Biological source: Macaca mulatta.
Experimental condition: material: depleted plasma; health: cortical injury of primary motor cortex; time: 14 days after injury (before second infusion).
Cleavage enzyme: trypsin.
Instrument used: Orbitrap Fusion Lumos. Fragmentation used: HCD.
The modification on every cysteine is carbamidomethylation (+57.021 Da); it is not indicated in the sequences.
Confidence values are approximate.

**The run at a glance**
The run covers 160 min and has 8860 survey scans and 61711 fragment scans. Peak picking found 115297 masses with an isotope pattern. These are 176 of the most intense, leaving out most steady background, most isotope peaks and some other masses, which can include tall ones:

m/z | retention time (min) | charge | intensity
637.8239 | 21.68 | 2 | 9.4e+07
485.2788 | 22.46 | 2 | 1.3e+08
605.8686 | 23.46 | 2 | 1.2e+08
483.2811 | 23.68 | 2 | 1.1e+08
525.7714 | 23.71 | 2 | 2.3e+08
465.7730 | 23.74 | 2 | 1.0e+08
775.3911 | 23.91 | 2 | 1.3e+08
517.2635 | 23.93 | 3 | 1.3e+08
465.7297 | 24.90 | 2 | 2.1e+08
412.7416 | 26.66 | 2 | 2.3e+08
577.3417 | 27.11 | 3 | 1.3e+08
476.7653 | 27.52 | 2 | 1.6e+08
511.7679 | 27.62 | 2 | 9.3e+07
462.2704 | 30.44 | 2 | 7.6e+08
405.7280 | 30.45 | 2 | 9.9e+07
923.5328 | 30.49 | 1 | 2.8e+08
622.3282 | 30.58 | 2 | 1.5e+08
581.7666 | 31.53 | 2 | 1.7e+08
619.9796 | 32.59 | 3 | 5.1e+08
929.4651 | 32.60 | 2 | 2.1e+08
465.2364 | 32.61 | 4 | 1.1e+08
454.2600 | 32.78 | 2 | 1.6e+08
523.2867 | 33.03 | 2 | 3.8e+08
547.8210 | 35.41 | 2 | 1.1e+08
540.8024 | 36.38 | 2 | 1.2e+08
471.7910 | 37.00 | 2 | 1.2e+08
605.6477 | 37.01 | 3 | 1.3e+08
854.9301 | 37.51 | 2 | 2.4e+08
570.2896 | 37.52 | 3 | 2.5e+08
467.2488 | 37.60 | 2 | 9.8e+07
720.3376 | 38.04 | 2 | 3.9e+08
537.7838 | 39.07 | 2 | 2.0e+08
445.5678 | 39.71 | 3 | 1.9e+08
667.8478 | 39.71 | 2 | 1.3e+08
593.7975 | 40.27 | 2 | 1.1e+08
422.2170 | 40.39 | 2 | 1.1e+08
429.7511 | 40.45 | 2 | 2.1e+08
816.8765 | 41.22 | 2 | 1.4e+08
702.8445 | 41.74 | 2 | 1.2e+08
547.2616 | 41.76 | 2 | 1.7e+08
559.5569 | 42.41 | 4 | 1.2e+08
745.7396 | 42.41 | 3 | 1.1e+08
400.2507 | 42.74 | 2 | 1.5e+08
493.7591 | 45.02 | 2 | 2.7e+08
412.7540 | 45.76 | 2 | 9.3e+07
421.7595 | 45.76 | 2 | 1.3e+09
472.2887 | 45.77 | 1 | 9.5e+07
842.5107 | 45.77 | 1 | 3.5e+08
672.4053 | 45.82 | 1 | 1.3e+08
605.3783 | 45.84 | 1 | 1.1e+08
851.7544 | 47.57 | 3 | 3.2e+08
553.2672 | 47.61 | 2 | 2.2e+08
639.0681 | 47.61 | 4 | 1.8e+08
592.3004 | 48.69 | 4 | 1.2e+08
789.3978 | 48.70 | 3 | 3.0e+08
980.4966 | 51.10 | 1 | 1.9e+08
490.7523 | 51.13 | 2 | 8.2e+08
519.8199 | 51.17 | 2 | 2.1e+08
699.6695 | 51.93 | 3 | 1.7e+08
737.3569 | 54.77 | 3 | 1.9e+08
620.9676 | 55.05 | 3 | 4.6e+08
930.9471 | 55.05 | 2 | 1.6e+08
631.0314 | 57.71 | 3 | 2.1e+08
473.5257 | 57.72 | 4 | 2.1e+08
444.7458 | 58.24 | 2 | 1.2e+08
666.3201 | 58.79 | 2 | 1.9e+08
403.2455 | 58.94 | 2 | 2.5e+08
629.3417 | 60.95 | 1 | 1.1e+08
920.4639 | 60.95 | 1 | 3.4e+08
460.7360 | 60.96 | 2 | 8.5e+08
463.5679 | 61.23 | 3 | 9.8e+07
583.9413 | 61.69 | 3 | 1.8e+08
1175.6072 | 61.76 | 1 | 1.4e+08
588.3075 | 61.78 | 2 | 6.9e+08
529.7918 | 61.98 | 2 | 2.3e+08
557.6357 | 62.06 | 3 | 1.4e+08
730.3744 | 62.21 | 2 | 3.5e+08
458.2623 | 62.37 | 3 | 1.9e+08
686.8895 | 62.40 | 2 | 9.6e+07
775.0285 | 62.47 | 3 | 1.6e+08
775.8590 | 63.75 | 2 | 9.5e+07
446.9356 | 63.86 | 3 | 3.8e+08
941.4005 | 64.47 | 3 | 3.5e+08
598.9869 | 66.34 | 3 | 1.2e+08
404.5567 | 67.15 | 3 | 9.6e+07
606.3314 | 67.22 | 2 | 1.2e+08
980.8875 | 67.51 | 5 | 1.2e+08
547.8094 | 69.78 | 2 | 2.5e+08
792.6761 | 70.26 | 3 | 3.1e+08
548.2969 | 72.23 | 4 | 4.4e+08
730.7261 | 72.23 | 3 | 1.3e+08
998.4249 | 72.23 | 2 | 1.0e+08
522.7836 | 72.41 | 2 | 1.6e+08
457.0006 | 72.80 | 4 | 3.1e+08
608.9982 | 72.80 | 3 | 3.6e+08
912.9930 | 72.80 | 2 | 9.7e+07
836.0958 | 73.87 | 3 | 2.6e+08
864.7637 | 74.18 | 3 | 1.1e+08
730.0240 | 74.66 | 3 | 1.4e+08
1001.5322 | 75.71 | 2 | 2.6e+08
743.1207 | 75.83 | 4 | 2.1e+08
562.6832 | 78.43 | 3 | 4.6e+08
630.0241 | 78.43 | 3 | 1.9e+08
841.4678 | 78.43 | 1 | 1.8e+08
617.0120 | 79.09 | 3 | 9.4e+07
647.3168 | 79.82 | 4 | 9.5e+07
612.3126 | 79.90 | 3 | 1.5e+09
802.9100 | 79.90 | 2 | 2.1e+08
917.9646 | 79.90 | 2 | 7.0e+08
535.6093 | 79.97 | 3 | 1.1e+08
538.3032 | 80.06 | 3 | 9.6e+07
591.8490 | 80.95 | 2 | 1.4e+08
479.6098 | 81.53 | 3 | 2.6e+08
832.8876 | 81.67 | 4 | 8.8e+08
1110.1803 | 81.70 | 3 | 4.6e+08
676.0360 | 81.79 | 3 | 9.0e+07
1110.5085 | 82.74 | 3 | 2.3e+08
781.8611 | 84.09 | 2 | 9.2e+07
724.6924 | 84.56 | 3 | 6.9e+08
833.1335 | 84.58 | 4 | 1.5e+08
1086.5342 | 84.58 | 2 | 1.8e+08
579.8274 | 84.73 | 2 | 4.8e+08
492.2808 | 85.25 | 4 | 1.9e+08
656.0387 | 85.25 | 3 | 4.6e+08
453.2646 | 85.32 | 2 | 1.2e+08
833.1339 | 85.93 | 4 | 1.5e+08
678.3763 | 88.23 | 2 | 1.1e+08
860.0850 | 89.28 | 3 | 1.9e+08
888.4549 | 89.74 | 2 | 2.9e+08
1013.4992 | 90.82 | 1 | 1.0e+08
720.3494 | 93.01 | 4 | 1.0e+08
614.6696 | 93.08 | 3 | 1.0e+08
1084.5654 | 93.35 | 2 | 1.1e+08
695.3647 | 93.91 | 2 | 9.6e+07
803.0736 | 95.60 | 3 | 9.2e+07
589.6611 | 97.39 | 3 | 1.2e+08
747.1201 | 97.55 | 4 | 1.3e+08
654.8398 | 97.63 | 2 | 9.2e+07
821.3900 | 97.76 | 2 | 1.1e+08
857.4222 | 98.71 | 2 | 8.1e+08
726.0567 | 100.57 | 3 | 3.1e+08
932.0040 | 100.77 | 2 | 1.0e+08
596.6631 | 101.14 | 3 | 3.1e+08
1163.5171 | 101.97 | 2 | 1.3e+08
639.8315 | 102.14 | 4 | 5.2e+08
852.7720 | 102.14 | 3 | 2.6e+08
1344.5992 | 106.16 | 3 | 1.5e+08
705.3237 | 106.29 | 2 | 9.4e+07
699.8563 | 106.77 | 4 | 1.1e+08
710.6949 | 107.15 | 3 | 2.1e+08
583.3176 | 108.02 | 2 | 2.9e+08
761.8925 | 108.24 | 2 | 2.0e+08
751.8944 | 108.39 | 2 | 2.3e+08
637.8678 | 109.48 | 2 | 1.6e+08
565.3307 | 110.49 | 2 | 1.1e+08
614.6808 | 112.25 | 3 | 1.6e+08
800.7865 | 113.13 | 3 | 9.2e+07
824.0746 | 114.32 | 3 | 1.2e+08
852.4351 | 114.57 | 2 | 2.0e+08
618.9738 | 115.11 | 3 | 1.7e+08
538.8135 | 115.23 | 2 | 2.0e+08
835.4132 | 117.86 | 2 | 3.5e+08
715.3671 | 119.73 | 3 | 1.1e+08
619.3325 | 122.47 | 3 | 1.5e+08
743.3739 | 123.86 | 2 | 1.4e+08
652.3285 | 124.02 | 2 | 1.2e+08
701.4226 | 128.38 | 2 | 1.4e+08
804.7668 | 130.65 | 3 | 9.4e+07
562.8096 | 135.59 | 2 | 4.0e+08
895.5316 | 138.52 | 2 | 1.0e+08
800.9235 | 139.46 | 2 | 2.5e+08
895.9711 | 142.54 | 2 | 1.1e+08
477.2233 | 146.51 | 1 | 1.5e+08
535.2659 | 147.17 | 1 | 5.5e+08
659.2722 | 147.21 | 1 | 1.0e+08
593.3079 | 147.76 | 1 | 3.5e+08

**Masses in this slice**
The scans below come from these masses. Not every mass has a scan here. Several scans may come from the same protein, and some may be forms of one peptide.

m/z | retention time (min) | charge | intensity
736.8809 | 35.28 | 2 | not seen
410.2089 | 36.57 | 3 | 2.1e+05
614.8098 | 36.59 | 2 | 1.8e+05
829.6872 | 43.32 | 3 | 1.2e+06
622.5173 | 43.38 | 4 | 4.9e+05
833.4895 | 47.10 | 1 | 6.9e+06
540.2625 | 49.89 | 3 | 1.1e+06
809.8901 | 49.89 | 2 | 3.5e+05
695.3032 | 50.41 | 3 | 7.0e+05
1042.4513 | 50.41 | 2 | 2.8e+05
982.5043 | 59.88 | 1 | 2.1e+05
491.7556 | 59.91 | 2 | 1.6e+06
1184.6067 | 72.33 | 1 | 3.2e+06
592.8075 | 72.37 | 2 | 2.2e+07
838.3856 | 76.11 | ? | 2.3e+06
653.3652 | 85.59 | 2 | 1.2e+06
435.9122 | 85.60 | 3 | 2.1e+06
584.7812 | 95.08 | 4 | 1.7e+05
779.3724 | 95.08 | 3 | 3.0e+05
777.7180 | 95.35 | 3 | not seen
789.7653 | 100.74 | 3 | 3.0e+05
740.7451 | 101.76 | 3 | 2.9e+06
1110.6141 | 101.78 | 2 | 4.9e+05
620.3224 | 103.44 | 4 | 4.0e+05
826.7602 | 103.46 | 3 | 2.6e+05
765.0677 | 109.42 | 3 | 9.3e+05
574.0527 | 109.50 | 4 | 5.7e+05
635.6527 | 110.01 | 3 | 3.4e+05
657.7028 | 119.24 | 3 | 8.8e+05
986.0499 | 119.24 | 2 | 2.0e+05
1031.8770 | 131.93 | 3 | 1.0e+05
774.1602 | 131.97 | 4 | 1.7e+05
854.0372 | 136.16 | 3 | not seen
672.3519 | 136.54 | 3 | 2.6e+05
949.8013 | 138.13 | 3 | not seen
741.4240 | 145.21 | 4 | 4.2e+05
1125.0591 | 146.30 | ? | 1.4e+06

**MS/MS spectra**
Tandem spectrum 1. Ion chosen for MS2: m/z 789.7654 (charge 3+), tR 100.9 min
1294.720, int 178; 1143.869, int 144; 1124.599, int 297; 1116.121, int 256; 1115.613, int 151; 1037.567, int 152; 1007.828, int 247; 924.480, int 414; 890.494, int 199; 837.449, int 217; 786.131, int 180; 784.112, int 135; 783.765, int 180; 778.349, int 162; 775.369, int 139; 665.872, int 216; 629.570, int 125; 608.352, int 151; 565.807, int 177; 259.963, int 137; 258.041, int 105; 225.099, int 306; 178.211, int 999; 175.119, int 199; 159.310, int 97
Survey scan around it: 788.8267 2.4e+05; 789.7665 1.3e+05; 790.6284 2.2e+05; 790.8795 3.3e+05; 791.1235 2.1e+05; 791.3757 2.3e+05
Peak annotations: 924.480 -> y8, 225.099 -> b2, 1124.599 -> y10, 1116.121 -> y21 2+ iso1, 837.449 -> y7, 665.872 -> b13 2+, 175.119 -> y1, 783.765 -> precursor-H2O 3+, 565.807 -> b11 2+, 1037.567 -> y9, 1115.613 -> y21 2+
Interpretation: HSALRPVPSQGLSLSISDSFIR [probable]
Protein: Lipopolysaccharide-binding protein (LBP, F6T094)

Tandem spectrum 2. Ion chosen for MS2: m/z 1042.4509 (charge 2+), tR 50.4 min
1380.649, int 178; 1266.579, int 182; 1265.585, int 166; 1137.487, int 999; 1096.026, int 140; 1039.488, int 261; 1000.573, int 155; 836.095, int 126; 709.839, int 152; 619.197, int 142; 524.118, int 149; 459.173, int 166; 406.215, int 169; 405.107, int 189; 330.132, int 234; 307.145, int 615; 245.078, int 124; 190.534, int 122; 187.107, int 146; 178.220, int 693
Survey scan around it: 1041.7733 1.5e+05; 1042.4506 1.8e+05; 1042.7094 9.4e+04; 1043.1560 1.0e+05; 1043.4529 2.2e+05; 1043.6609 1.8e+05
Peak annotations: 1137.487 -> y10, 307.145 -> y2, 330.132 -> b3, 405.107 -> int DEC, 1266.579 -> y11 iso1, 406.215 -> y3, 1265.585 -> y11, 459.173 -> b4, 187.107 -> a2, 619.197 -> b5, 245.078 -> int DE
Interpretation: DVDECSLKPNMCGTAVCK [probable]
Protein: Vitamin K-dependent protein S (PROS1, Q28520)

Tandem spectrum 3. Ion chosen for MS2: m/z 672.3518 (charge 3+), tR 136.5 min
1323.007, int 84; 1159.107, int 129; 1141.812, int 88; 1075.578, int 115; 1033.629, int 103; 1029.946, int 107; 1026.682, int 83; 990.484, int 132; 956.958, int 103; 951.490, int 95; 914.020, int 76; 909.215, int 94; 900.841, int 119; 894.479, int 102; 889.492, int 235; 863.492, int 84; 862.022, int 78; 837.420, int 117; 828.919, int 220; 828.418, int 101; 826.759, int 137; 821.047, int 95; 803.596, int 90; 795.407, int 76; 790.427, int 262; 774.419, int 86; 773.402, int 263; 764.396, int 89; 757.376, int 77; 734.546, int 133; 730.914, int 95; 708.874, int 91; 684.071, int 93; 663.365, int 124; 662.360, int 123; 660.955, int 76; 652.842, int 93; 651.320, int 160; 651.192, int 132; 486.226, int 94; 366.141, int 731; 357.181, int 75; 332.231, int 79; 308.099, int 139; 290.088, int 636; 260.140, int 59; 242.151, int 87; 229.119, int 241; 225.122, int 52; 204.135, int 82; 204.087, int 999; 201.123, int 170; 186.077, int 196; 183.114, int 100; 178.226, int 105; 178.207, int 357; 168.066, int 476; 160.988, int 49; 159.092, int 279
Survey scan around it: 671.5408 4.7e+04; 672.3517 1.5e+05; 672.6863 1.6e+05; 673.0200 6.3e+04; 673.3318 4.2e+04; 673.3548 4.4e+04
Peak annotations: 159.092 -> W immonium, 773.402 -> y13 2+, 790.427 -> y7, 229.119 -> b2, 889.492 -> y8, 828.919 -> y14-NH3 2+, 201.123 -> a2, 662.360 -> y6, 837.420 -> y14 2+, 1075.578 -> y9, 828.418 -> y14-H2O 2+, 951.490 -> y16 2+, 708.874 -> y12 2+, 764.396 -> y13-H2O 2+, 204.135 -> y2, 332.231 -> y3, 357.181 -> int DLQ
Interpretation: LDLQEINNWVQAQMKGK [secure]
Protein: Serpin family F member 1 (SERPINF1, F6ZGR2)

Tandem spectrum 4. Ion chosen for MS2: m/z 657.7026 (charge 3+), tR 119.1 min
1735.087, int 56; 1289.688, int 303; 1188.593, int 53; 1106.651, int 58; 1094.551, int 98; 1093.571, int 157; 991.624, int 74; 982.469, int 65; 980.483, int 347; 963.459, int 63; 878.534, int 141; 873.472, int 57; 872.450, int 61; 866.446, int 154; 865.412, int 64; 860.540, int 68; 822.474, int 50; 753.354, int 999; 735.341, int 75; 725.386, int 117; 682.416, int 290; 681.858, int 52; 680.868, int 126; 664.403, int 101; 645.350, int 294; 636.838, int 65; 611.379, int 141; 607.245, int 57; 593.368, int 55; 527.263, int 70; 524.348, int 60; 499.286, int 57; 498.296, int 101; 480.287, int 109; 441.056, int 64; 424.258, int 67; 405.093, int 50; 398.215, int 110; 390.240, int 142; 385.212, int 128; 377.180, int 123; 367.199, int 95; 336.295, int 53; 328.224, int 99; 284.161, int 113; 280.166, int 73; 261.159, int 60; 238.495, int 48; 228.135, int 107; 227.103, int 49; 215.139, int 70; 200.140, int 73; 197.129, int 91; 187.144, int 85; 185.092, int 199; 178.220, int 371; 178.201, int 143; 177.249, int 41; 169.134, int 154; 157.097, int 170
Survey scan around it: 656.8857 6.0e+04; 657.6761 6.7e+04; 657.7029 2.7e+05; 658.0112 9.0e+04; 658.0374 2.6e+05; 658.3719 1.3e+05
Peak annotations: 753.354 -> y6, 980.483 -> y8, 1289.688 -> y11, 645.350 -> y11 2+, 682.416 -> b7, 185.092 -> b2, 157.097 -> a2, 1093.571 -> y9, 866.446 -> y7, 169.134 -> int PV-CO, 611.379 -> b6, 878.534 -> b9, 385.212 -> b4, 680.868 -> y12 2+, 377.180 -> y6 2+, 284.161 -> b3, 398.215 -> y3, 480.287 -> b5-H2O, 228.135 -> int IN, 498.296 -> b5, 664.403 -> b7-H2O, 328.224 -> int TLL, 367.199 -> b4-H2O, 197.129 -> int PV, 187.144 -> int TL-CO, 735.341 -> y6-H2O, 991.624 -> b10, 200.140 -> int IN-CO, 527.263 -> y4, 215.139 -> int TL, 860.540 -> b9-H2O, 424.258 -> int PVIN, 636.838 -> y11-NH3 2+, 963.459 -> y8-NH3, 261.159 -> y2, 524.348 -> int PVTLL, 593.368 -> b6-H2O, 227.103 -> int PE
Interpretation: SPVTLLAPVINLPEEHNK [secure]
Protein: Lipopolysaccharide-binding protein (LBP, F6T094)

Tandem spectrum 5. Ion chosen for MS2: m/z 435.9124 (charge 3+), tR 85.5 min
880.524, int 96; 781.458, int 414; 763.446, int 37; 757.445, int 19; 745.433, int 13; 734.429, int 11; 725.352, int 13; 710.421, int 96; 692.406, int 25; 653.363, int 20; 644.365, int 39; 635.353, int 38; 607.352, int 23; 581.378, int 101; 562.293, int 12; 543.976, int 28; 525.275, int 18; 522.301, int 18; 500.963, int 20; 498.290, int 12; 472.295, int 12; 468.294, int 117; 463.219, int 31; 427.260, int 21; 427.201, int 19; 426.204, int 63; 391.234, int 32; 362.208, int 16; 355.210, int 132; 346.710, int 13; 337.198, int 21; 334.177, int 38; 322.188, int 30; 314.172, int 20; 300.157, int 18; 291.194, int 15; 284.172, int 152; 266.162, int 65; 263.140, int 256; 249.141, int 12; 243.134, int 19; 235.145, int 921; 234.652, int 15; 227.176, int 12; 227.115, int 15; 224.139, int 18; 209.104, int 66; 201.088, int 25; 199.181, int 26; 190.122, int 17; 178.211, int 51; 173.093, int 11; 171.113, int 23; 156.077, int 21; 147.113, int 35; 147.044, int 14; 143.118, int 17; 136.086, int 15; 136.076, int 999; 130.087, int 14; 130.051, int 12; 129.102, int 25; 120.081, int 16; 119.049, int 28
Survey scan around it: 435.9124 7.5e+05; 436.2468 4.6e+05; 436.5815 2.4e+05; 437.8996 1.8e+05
Peak annotations: 136.076 -> Y immonium, 235.145 -> a2, 781.458 -> y7, 263.140 -> b2, 284.172 -> y2, 355.210 -> y3, 468.294 -> y4, 581.378 -> y5, 880.524 -> y8, 710.421 -> y6, 209.104 -> int AH, 266.162 -> y2-H2O, 426.204 -> b3, 334.177 -> int YVA, 763.446 -> y7-H2O, 147.113 -> y1, 391.234 -> y7 2+, 463.219 -> int YVAE, 322.188 -> int LAH, 199.181 -> int LL-CO, 129.102 -> y1-H2O, 692.406 -> y6-H2O, 201.088 -> int AE, 171.113 -> int VA, 337.198 -> y3-H2O, 314.172 -> int AEL, 653.363 -> precursor 2+, 243.134 -> int EL, 300.157 -> int VAE, 525.275 -> b4, 522.301 -> y9 2+, 143.118 -> int VA-CO, 362.208 -> int VYV, 234.652 -> y4 2+, 291.194 -> y5 2+, 130.087 -> y1-NH3, 725.352 -> b6, 346.710 -> y6-H2O 2+, 227.176 -> int LL, 173.093 -> int AE-CO
Interpretation: YVYVAELLAHK [secure]
Protein: Paraoxonase (EGK_13925, A0A8J8YIF5)

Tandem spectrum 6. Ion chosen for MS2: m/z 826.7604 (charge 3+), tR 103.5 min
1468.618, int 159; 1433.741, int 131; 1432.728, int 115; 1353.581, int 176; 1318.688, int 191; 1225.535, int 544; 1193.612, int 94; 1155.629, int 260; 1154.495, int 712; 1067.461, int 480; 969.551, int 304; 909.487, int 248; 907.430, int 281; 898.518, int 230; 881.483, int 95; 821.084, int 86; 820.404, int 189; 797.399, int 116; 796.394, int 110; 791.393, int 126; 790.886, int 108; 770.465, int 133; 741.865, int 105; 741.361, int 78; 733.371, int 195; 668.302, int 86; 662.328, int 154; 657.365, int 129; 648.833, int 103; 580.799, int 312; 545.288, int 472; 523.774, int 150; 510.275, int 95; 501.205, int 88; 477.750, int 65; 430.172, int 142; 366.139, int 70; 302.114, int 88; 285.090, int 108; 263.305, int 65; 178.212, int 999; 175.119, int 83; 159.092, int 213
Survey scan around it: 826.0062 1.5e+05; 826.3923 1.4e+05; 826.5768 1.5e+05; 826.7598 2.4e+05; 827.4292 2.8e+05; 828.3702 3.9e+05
Peak annotations: 580.799 -> b10 2+, 969.551 -> y10, 1155.629 -> y11, 909.487 -> b8, 898.518 -> y9, 159.092 -> W immonium, 1318.688 -> y12, 662.328 -> b11 2+, 523.774 -> b9 2+, 770.465 -> y8, 1433.741 -> y13 iso1, 657.365 -> y7, 791.393 -> b13 2+ iso1, 1432.728 -> y13, 796.394 -> b7, 790.886 -> b13 2+, 881.483 -> y9-NH3, 821.084 -> precursor-NH3 3+, 175.119 -> y1
Interpretation: DGRPEIQLHNYWAQLTVGAGPR [probable]
Protein: Sex hormone-binding globulin (SHBG, F6Z7P7)

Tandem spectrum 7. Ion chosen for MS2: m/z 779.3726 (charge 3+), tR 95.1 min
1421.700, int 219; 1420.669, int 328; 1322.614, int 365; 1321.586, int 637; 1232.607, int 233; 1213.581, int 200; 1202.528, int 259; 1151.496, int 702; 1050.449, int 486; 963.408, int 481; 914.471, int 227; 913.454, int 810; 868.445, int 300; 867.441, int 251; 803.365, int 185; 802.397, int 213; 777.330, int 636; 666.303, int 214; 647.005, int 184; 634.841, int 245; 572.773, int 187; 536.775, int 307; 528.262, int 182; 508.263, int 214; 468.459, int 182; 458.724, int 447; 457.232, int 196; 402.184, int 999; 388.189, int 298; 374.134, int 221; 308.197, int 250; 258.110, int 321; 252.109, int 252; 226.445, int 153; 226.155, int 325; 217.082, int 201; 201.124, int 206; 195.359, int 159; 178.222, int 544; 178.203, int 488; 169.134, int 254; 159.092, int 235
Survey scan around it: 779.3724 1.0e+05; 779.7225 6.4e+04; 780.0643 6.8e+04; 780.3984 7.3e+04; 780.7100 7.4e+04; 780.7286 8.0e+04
Peak annotations: 402.184 -> b6 2+, 1151.496 -> y10, 1321.586 -> y12, 777.330 -> y7, 1050.449 -> y9, 963.408 -> y8, 458.724 -> b7 2+, 1420.669 -> y13, 536.775 -> b9 2+, 252.109 -> b2, 634.841 -> b11-H2O 2+, 159.092 -> W immonium, 508.263 -> b8 2+, 666.303 -> b5, 803.365 -> b6, 528.262 -> b9-NH3 2+
Interpretation: HNEVWHLVGITSWGEGCAQR [secure]
Protein: Coagulation factor XI (F11, F6PJ95)

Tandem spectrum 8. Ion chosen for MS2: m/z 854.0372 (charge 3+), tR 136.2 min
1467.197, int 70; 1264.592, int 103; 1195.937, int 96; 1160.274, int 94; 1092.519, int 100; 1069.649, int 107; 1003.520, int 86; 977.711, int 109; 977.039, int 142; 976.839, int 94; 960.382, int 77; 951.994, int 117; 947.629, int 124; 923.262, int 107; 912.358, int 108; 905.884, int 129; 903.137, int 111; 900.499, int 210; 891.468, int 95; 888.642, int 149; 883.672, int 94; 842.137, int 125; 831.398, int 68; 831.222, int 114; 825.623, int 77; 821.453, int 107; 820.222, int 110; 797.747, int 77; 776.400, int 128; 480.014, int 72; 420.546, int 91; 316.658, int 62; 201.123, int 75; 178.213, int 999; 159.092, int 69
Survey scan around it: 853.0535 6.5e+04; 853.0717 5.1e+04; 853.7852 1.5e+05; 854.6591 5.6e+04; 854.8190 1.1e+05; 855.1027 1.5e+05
Peak annotations: none made
Interpretation: no confident match

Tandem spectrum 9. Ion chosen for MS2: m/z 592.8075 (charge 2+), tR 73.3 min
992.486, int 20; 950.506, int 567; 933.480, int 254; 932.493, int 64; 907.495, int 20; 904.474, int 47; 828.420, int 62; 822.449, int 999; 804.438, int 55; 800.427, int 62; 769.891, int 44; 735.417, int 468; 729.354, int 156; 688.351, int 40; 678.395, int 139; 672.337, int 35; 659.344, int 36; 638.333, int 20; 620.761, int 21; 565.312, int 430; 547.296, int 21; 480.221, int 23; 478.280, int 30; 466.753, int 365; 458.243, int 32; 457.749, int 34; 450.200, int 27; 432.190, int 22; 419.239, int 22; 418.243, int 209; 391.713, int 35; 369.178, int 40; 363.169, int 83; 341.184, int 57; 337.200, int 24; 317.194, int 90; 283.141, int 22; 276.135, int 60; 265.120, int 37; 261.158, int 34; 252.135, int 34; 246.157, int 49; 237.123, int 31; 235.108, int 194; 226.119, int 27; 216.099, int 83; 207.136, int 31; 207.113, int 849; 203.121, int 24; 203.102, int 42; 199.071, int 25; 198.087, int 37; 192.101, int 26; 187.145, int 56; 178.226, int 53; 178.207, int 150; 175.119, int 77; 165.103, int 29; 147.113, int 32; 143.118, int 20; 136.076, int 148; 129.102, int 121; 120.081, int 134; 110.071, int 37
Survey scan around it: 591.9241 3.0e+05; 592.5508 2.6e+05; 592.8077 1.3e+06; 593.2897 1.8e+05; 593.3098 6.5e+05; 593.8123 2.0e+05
Peak annotations: 822.449 -> y8, 207.113 -> a2, 950.506 -> y9, 735.417 -> y7, 565.312 -> y5, 466.753 -> y9-H2O 2+, 933.480 -> y9-NH3, 418.243 -> y4, 235.108 -> b2, 678.395 -> y6, 120.081 -> F immonium, 317.194 -> y3, 216.099 -> int QS, 363.169 -> b3, 175.119 -> y1, 932.493 -> y9-H2O, 276.135 -> int FQ, 804.438 -> y8-H2O, 246.157 -> y2, 198.087 -> int QS-H2O, 450.200 -> b4, 432.190 -> b4-H2O, 547.296 -> y5-H2O, 992.486 -> b10-H2O
Interpretation: SFQSGLFTAAR [secure]
Protein: Vitamin K-dependent protein S (PROS1, Q28520)

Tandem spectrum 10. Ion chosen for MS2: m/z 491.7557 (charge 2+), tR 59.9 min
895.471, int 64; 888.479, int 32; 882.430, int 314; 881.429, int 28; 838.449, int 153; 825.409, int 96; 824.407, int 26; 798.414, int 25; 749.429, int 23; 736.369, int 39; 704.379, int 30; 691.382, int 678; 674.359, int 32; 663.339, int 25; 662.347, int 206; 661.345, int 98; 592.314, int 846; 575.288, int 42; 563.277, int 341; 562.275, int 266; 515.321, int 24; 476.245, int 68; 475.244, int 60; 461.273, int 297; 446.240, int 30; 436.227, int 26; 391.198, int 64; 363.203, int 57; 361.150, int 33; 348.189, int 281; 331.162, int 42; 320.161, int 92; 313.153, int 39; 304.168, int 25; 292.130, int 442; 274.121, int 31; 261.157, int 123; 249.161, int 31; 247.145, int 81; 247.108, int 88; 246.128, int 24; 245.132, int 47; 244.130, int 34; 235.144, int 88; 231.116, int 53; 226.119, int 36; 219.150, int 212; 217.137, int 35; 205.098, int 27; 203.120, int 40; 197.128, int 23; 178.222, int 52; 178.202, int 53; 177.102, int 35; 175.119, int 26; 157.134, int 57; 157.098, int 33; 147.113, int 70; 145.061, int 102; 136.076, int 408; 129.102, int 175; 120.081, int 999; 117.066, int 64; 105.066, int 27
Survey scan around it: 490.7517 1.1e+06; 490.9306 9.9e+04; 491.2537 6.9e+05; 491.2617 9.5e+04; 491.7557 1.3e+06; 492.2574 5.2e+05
Peak annotations: 120.081 -> F immonium, 592.314 -> y5, 691.382 -> y6, 292.130 -> b3, 461.273 -> y4, 348.189 -> y3, 219.150 -> int FV-CO, 129.102 -> y1-H2O, 838.449 -> y7, 261.157 -> y2, 145.061 -> b2, 247.145 -> int FV, 147.113 -> y1, 117.066 -> a2, 391.198 -> b4, 895.471 -> y8, 363.203 -> a4, 231.116 -> int VM, 245.132 -> int ML, 331.162 -> y3-NH3, 575.288 -> y5-NH3, 203.120 -> int VM-CO, 177.102 -> int GF-CO, 217.137 -> int ML-CO, 244.130 -> y2-NH3, 674.359 -> y6-NH3, 274.121 -> b3-H2O, 205.098 -> int GF, 304.168 -> int GFV
Interpretation: SGFVMLSNK [secure]
Protein: Vitamin K-dependent protein S (PROS1, Q28520)
Apparently also in the isolation window: VGYVSGWGR (2+, m/z 490.75): 157.098 -> b2, 175.119 -> y1, 320.161 -> b3, 475.244 -> y4, 562.275 -> y5, 661.345 -> y6, 824.407 -> y7, 881.429 -> y8

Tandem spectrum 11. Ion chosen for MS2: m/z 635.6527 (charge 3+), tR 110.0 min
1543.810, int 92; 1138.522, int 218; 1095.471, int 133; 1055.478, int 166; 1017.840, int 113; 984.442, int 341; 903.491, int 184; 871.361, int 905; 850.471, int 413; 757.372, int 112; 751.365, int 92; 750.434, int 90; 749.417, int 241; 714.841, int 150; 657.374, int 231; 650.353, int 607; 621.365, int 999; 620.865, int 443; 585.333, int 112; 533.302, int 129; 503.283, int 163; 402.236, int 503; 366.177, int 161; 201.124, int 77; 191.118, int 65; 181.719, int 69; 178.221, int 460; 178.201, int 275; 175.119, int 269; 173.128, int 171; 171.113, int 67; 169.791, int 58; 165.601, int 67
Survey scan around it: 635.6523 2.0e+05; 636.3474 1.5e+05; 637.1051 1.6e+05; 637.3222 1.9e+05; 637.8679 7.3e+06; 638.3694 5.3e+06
Peak annotations: 871.361 -> b8, 650.353 -> y6, 402.236 -> y4, 850.471 -> y8, 984.442 -> b9, 749.417 -> y7, 1138.522 -> b11-H2O, 903.491 -> y9-H2O, 1055.478 -> b10, 503.283 -> y5, 366.177 -> b3, 201.124 -> a2
Interpretation: DIHFEGGDIATVFTPSAK [probable]
Protein: Coagulation factor XI (F11, F6PJ95)

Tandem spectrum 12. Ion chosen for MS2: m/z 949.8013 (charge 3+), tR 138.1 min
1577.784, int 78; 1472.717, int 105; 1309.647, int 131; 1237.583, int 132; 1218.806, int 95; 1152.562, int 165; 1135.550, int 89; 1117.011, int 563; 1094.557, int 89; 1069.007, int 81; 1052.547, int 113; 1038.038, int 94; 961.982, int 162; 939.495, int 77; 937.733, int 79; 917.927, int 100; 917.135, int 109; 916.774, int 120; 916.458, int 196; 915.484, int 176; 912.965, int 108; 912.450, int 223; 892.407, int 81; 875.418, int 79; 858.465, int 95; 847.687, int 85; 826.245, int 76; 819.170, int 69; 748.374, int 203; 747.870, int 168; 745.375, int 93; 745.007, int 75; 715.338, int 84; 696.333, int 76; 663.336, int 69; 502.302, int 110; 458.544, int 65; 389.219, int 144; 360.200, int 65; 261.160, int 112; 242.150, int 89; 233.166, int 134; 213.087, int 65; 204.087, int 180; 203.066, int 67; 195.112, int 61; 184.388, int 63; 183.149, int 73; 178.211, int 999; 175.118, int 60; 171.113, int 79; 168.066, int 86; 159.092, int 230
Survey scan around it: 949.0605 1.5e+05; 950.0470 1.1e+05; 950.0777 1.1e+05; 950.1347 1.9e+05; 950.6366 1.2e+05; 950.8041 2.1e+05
Peak annotations: 1117.011 -> y20 2+, 159.092 -> W immonium, 915.484 -> y8, 389.219 -> int FLGA, 233.166 -> a2, 1237.583 -> y23 2+, 1052.547 -> y9, 261.160 -> b2, 502.302 -> b5, 1472.717 -> y12, 917.927 -> y16 2+, 858.465 -> y7, 745.375 -> y6, 242.150 -> int LGA, 663.336 -> y11 2+, 360.200 -> y3, 175.118 -> y1
Interpretation: LFLGALPGEDSSTSFCLHGLWAQGQR [secure]
Protein: Sex hormone-binding globulin (SHBG, F6Z7P7)

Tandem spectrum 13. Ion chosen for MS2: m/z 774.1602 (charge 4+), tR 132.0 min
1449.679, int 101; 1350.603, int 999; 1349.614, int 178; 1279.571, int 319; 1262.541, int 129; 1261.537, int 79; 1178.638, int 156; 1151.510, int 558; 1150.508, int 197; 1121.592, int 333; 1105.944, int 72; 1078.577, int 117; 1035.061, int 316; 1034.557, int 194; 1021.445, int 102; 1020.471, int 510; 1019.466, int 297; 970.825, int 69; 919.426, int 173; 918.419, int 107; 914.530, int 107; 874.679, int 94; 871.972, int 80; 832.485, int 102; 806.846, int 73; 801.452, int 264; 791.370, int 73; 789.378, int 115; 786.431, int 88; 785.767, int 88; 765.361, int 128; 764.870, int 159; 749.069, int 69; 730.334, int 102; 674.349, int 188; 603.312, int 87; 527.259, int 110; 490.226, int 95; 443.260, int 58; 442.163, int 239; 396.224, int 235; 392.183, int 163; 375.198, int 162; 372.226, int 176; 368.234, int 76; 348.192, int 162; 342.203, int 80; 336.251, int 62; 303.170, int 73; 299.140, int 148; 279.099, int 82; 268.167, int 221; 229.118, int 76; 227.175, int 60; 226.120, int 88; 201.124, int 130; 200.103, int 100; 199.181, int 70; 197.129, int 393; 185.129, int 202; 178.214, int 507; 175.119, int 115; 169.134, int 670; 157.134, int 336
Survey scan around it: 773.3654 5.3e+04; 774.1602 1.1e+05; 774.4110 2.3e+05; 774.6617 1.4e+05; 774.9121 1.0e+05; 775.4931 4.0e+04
Peak annotations: 157.134 -> a2, 1121.592 -> y21 2+, 1035.061 -> y19 2+ iso1, 801.452 -> y8, 185.129 -> b2, 1034.557 -> y19 2+, 372.226 -> y3, 348.192 -> b3, 914.530 -> y9, 785.767 -> y22 3+, 871.972 -> y16 2+, 443.260 -> y4
Interpretation: ALYYDLISSPDIHGTYKELLGTVTAPQK [probable]
Protein: Serpin family F member 1 (SERPINF1, F6ZGR2)

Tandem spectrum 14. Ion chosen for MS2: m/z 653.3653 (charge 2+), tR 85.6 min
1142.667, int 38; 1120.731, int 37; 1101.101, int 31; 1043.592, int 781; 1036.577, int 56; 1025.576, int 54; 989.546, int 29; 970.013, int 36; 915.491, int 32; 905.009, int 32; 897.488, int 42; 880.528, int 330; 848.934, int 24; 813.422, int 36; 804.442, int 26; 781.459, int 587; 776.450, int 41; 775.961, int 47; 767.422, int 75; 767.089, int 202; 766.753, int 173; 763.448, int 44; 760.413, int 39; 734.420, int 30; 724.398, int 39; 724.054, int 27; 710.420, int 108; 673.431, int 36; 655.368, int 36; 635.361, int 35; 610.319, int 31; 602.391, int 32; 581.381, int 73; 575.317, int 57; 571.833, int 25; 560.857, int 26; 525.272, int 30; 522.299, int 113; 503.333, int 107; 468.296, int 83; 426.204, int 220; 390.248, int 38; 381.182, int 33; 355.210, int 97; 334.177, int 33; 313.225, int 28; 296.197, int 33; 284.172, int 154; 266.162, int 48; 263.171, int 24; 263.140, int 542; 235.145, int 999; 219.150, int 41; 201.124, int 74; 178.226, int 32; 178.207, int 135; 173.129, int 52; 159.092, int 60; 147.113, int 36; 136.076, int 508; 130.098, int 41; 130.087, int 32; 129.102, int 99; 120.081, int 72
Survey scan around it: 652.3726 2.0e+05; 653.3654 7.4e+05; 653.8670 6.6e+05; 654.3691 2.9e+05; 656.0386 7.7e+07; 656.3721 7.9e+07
Same neutral mass as scan 5, at another charge and at about the same time. Recurring here: that scan's y2, y3, y4, y5, y6, y7, y8 and y9 2+.
Peak annotations: 235.145 -> a2, 1043.592 -> y9, 781.459 -> y7, 263.140 -> b2, 136.076 -> Y immonium, 880.528 -> y8, 426.204 -> b3, 284.172 -> y2, 522.299 -> y9 2+, 710.420 -> y6, 129.102 -> y1-H2O, 355.210 -> y3, 468.296 -> y4, 581.381 -> y5, 1025.576 -> y9-H2O, 266.162 -> y2-H2O, 763.448 -> y7-H2O, 1142.667 -> y10, 147.113 -> y1, 334.177 -> int YVA, 130.087 -> y1-NH3, 525.272 -> b4, 571.833 -> y10 2+
Interpretation: YVYVAELLAHK [secure]
Protein: Paraoxonase (EGK_13925, A0A8J8YIF5)

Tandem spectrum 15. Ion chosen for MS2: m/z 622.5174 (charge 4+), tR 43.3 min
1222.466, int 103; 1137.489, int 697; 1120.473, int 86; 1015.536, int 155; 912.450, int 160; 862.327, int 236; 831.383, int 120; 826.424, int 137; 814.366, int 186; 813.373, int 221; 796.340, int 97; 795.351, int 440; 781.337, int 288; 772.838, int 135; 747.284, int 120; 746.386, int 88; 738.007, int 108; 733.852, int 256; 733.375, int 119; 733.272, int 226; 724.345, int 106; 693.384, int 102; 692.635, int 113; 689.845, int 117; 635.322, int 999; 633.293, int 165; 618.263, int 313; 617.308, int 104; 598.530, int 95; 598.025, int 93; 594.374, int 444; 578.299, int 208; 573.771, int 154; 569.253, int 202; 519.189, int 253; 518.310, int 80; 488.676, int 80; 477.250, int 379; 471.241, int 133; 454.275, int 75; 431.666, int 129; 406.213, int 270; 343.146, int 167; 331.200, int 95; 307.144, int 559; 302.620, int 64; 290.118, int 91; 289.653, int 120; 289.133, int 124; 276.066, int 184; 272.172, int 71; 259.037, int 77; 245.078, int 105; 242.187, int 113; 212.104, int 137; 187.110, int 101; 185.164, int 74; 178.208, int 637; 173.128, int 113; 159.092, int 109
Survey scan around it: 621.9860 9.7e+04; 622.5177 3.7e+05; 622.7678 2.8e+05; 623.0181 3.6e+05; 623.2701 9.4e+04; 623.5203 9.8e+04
Compared with scan 2, this peptide measures about 403.15 Da heavier. Shared peaks include scan 2's y2, y3 and y10. Shifted by that mass: that scan's b4 to 862.327 (b7 here).
Peak annotations: 635.322 -> y6, 1137.489 -> y10, 307.144 -> y2, 795.351 -> y7, 477.250 -> y4, 618.263 -> b5, 781.337 -> b13 2+, 406.213 -> y3, 519.189 -> b4, 862.327 -> b7, 813.373 -> y14 2+, 578.299 -> y5, 569.253 -> y10 2+, 276.066 -> b2, 343.146 -> int PNM, 633.293 -> y11 2+, 212.104 -> int PN, 471.241 -> int KPNM, 431.666 -> b7 2+, 289.133 -> y2-H2O, 289.653 -> y5 2+, 689.845 -> y12 2+, 242.187 -> int LK, 738.007 -> y19 3+, 724.345 -> y13-H2O 2+, 245.078 -> int DE, 617.308 -> y6-H2O, 1222.466 -> b10, 290.118 -> y2-NH3, 1120.473 -> y10-NH3
Interpretation: DCKDVDECSLKPNMCGTAVCK [secure]
Protein: Vitamin K-dependent protein S (PROS1, Q28520)

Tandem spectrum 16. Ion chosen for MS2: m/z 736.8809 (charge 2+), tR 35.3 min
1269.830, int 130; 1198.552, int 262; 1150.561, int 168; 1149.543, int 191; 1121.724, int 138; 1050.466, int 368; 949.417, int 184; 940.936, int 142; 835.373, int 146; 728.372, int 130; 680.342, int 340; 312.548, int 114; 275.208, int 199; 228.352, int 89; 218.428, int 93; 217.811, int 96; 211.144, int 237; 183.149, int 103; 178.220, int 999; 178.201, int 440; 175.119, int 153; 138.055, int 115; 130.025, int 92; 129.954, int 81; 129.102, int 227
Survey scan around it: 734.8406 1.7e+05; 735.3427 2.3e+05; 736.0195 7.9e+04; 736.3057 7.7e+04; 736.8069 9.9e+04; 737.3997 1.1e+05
Peak annotations: 1050.466 -> y8, 680.342 -> y11 2+, 211.144 -> b2, 1149.543 -> y9, 949.417 -> y7, 175.119 -> y1, 835.373 -> y6, 728.372 -> precursor-NH3 2+, 183.149 -> a2
Interpretation: IPLVTNDECQKR [secure]
Protein: Coagulation factor XI (F11, F6PJ95)

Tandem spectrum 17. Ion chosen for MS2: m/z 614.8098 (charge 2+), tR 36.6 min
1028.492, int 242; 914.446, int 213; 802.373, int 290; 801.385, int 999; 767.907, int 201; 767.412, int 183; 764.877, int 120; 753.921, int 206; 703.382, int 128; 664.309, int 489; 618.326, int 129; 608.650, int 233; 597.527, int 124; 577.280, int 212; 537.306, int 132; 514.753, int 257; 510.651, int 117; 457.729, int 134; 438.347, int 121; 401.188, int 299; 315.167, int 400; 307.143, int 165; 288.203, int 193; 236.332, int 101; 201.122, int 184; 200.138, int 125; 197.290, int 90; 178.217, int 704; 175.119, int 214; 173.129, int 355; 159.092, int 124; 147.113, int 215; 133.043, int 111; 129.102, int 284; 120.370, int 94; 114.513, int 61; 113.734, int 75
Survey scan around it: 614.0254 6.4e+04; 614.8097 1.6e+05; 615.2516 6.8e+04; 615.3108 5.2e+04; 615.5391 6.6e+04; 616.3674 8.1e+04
Peak annotations: 664.309 -> y5, 315.167 -> b3, 173.129 -> a2, 401.188 -> y6 2+, 514.753 -> y8 2+, 1028.492 -> y8, 175.119 -> y1, 914.446 -> y7, 577.280 -> y4, 288.203 -> y2, 201.122 -> b2, 457.729 -> y7 2+, 133.043 -> C(cam) immonium
Interpretation: SLNIHSCELR [secure]
Protein: Lipopolysaccharide-binding protein (LBP, F6T094)

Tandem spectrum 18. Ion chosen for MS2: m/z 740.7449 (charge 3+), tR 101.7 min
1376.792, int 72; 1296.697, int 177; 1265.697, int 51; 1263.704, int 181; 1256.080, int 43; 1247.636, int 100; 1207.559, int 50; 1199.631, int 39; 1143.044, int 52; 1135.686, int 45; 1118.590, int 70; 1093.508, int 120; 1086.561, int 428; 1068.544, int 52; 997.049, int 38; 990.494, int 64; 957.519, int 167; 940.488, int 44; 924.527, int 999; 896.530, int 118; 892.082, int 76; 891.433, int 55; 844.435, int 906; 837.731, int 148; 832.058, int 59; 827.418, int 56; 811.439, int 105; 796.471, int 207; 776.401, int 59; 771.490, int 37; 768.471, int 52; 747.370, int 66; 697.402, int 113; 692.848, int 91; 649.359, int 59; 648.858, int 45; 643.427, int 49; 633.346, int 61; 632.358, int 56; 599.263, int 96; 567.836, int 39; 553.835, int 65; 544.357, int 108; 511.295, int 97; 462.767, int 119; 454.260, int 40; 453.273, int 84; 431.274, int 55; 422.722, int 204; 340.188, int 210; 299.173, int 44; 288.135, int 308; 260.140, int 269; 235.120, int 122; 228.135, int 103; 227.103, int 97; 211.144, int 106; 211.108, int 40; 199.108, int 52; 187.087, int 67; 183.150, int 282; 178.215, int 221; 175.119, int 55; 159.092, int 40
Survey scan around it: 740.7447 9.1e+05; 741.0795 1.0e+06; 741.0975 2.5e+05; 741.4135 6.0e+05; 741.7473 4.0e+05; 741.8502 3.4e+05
Peak annotations: 924.527 -> b8, 844.435 -> y7, 1086.561 -> y9, 183.150 -> int PI-CO, 340.188 -> int PIE, 796.471 -> b7, 422.722 -> y7 2+, 1263.704 -> b11, 1296.697 -> y11, 957.519 -> y8, 462.767 -> b8 2+, 896.530 -> a8, 697.402 -> b6, 211.144 -> int PI, 228.135 -> b2, 511.295 -> b9 2+, 599.263 -> int PNCNL, 453.273 -> int PIEL, 1376.792 -> b12, 633.346 -> y5, 649.359 -> y11 2+ iso1, 632.358 -> b11 2+, 827.418 -> y7-NH3, 768.471 -> a7, 1068.544 -> y9-H2O, 648.858 -> y11 2+, 299.173 -> b3, 940.488 -> y8-NH3, 454.260 -> b8-NH3 2+, 211.108 -> b2-NH3, 567.836 -> b10 2+, 997.049 -> y17 2+
Interpretation: LNALREVQPIELPNCNLVK [secure]
Protein: Paraoxonase (EGK_13925, A0A8J8YIF5)

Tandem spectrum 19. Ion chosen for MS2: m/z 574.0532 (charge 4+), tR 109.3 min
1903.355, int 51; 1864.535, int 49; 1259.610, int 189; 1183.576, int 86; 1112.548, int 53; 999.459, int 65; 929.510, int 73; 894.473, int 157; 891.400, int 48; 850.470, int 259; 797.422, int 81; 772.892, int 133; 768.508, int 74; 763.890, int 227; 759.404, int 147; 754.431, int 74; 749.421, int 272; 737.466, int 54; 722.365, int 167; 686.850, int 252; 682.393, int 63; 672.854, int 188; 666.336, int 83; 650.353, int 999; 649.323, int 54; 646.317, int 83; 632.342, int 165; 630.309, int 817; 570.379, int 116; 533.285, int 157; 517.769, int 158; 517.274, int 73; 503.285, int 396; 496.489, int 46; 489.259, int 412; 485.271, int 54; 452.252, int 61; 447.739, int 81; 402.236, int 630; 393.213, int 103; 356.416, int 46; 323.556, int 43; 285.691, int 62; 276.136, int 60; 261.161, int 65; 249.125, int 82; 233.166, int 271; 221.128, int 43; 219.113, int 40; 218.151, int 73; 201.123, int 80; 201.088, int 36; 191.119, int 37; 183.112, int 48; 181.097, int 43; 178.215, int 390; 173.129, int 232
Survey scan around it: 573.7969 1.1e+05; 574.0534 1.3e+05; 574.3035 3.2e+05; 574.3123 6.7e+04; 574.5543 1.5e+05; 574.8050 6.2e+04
Against scan 11, this peptide measures about 388.25 Da heavier. Recurring here: that scan's y4, y5, y6, y7 and y8. Moved by the same mass: that scan's b3 to 754.431 (b6 here), b8 to 1259.610 (b11 here).
Peak annotations: 650.353 -> y6, 630.309 -> b11 2+, 402.236 -> y4, 503.285 -> y5, 749.421 -> y7, 233.166 -> a2, 850.470 -> y8, 686.850 -> b12 2+, 763.890 -> b14-H2O 2+, 1259.610 -> b11, 722.365 -> b13 2+, 632.342 -> y13 2+, 772.892 -> b14 2+, 249.125 -> int FT, 201.123 -> y2-NH3, 754.431 -> b6, 218.151 -> y2, 261.161 -> b2, 452.252 -> y9-H2O 2+, 485.271 -> y5-H2O, 221.128 -> int FT-CO
Interpretation: LFKDIHFEGGDIATVFTPSAK [secure]
Protein: Coagulation factor XI (F11, F6PJ95)

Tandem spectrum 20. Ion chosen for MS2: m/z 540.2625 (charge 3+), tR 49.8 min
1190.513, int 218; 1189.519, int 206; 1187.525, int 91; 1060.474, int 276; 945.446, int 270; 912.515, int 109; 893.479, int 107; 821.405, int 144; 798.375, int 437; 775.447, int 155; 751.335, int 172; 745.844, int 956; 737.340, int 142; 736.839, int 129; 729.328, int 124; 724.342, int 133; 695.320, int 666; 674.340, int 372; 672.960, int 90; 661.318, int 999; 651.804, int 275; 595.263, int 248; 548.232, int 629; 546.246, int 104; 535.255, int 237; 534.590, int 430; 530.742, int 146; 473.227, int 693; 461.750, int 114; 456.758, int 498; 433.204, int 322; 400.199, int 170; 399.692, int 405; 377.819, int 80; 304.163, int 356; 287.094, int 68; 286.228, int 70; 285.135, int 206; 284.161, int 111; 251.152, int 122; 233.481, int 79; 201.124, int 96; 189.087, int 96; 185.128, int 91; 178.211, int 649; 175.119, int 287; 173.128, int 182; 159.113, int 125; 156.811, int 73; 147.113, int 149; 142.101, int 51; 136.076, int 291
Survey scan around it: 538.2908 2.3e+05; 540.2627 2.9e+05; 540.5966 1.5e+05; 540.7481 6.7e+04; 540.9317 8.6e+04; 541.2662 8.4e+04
Peak annotations: 661.318 -> y5, 745.844 -> y12 2+, 473.227 -> y7 2+, 695.320 -> y11 2+, 548.232 -> y4, 798.375 -> y6, 534.590 -> precursor-NH3 3+, 399.692 -> y6 2+, 674.340 -> b6, 304.163 -> y2, 433.204 -> y3, 175.119 -> y1, 1060.474 -> y8, 651.804 -> y10 2+, 945.446 -> y7, 595.263 -> y9 2+, 1190.513 -> y9 iso1, 1189.519 -> y9, 285.135 -> int FH, 173.128 -> int SL-CO, 530.742 -> y8 2+, 821.405 -> b7, 737.340 -> y12-H2O 2+ iso1, 736.839 -> y12-H2O 2+, 251.152 -> int HL, 189.087 -> int TS, 201.124 -> int SL
Interpretation: KTSLEDFHLDEER [secure]
Protein: Serpin family F member 1 (SERPINF1, F6ZGR2)

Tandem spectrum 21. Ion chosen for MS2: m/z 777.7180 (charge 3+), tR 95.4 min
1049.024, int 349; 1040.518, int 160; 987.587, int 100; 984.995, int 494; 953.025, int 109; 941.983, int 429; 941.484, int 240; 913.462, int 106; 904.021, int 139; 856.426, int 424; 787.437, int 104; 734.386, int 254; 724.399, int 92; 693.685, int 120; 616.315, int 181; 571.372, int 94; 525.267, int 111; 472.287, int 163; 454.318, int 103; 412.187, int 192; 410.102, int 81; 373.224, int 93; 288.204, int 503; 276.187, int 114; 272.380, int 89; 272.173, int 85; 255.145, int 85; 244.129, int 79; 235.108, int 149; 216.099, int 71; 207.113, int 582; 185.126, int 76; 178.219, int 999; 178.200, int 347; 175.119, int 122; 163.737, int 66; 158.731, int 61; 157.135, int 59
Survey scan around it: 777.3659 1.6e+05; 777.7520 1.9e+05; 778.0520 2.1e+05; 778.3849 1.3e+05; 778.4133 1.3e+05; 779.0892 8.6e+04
Peak annotations: 207.113 -> a2, 288.204 -> y2, 984.995 -> y18 2+, 941.983 -> y17 2+ iso1, 856.426 -> y15 2+, 1049.024 -> y19 2+, 734.386 -> y6, 941.484 -> y17 2+, 1040.518 -> y19-NH3 2+, 235.108 -> b2, 175.119 -> y1, 244.129 -> int TAA, 216.099 -> int QS
Interpretation: SFQSGLFTAARQSTDAYPDLR [probable]
Protein: Vitamin K-dependent protein S (PROS1, Q28520)

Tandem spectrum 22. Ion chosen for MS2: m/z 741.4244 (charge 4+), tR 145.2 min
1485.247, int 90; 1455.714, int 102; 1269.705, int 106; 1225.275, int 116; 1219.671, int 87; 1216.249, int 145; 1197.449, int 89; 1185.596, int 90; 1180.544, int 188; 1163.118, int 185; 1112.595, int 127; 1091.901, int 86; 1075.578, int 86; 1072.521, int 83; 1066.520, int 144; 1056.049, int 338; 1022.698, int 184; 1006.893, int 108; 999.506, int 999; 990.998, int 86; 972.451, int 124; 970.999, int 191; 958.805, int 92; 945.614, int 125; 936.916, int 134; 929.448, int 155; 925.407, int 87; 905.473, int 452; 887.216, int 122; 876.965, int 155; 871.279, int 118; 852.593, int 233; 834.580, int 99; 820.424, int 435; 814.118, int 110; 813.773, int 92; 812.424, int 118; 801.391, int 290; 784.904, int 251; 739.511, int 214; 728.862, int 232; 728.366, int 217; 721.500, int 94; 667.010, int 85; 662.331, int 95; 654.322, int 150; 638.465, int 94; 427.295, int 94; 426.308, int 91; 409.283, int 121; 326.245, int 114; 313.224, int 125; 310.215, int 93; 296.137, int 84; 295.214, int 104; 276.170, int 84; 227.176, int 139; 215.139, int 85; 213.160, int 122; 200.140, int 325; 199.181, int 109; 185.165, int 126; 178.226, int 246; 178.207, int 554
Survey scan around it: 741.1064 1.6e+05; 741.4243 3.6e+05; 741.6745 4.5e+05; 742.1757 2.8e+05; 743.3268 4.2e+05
Peak annotations: 999.506 -> y17 2+, 905.473 -> y15 2+, 820.424 -> y13 2+, 1056.049 -> y18 2+, 200.140 -> b2, 801.391 -> y6, 784.904 -> y12 2+, 852.593 -> b8, 728.862 -> y11 2+ iso1, 728.366 -> y11 2+, 739.511 -> b7, 970.999 -> y16 2+, 1180.544 -> y9, 1163.118 -> y20 2+, 1022.698 -> b10, 876.965 -> y14 2+, 929.448 -> y7, 654.322 -> y5, 1066.520 -> y8, 227.176 -> int LI, 1112.595 -> y19 2+, 185.165 -> int IV-CO, 313.224 -> b3, 213.160 -> int IV, 409.283 -> b4-NH3, 326.245 -> int LIV, 199.181 -> int LI-CO, 295.214 -> b3-H2O, 1455.714 -> y11, 834.580 -> b8-H2O, 721.500 -> b7-H2O, 638.465 -> b6, 427.295 -> int IVLT, 426.308 -> b4, 1219.671 -> y21 2+, 990.998 -> y17-NH3 2+, 215.139 -> int LT, 276.170 -> y2
Interpretation: AKLIVLTLLGMGLALFKNHQFSYQTR [secure]
Protein: Paraoxonase (EGK_13925, A0A8J8YIF5)

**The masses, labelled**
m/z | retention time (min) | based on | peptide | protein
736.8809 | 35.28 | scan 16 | IPLVTNDECQKR | F11
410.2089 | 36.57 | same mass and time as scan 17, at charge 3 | SLNIHSCELR | LBP
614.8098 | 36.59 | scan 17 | SLNIHSCELR | LBP
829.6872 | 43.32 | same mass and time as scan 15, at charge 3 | DCKDVDECSLKPNMCGTAVCK | PROS1
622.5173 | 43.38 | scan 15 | DCKDVDECSLKPNMCGTAVCK | PROS1
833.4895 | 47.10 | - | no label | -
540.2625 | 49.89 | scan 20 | KTSLEDFHLDEER | SERPINF1
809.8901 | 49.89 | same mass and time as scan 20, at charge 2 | KTSLEDFHLDEER | SERPINF1
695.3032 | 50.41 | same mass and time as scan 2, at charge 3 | DVDECSLKPNMCGTAVCK | PROS1
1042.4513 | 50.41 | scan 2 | DVDECSLKPNMCGTAVCK | PROS1
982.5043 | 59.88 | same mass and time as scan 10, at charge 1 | SGFVMLSNK | PROS1
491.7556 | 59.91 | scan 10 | SGFVMLSNK | PROS1
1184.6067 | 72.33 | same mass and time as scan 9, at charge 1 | SFQSGLFTAAR | PROS1
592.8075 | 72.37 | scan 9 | SFQSGLFTAAR | PROS1
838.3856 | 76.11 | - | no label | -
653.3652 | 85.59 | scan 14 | YVYVAELLAHK | Paraoxonase (A0A8J8YIF5)
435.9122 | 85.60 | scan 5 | YVYVAELLAHK | Paraoxonase (A0A8J8YIF5)
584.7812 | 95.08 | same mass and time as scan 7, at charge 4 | HNEVWHLVGITSWGEGCAQR | F11
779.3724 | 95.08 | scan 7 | HNEVWHLVGITSWGEGCAQR | F11
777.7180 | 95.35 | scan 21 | SFQSGLFTAARQSTDAYPDLR | PROS1
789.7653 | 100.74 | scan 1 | HSALRPVPSQGLSLSISDSFIR | LBP
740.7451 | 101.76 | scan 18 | LNALREVQPIELPNCNLVK | Paraoxonase (A0A8J8YIF5)
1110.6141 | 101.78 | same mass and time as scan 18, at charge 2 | LNALREVQPIELPNCNLVK | Paraoxonase (A0A8J8YIF5)
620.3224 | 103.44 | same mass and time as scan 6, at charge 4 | DGRPEIQLHNYWAQLTVGAGPR | SHBG
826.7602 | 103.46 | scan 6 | DGRPEIQLHNYWAQLTVGAGPR | SHBG
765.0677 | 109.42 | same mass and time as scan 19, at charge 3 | LFKDIHFEGGDIATVFTPSAK | F11
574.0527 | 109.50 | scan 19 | LFKDIHFEGGDIATVFTPSAK | F11
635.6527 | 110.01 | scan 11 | DIHFEGGDIATVFTPSAK | F11
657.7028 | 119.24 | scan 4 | SPVTLLAPVINLPEEHNK | LBP
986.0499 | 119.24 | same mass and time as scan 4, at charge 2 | SPVTLLAPVINLPEEHNK | LBP
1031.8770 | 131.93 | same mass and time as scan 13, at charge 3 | ALYYDLISSPDIHGTYKELLGTVTAPQK | SERPINF1
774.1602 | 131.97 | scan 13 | ALYYDLISSPDIHGTYKELLGTVTAPQK | SERPINF1
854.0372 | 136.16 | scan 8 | no label | -
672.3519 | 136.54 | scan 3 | LDLQEINNWVQAQMKGK | SERPINF1
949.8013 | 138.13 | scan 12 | LFLGALPGEDSSTSFCLHGLWAQGQR | SHBG
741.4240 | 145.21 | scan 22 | AKLIVLTLLGMGLALFKNHQFSYQTR | Paraoxonase (A0A8J8YIF5)
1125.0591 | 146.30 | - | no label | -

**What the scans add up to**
- Scans 1, 4 and 17: 3 peptides of Lipopolysaccharide-binding protein (LBP, F6T094). These scans cover residues 80-111 and 258-275 of its 481 residues.
- Scans 2, 9, 10, 15 and 21: 5 peptides of Vitamin K-dependent protein S (PROS1, Q28520). These scans cover residues 64-84, 161-169 and 171-191 of its 649 residues.
- Scans 3, 13 and 20: 3 peptides of Serpin family F member 1 (SERPINF1, F6ZGR2). These scans cover residues 107-134, 175-191 and 225-237 of its 418 residues.
- Scans 5, 14, 18 and 22: 3 peptides of Paraoxonase (EGK_13925, A0A8J8YIF5). These scans cover residues 2-46 and 234-244 of its 355 residues.
- Scans 6 and 12: 2 peptides of Sex hormone-binding globulin (SHBG, F6Z7P7). These scans cover residues 195-216 and 440-465 of its 495 residues.
- Scans 7, 11, 16 and 19: 4 peptides of Coagulation factor XI (F11, F6PJ95). These scans cover residues 24-44, 537-548 and 583-602 of its 625 residues.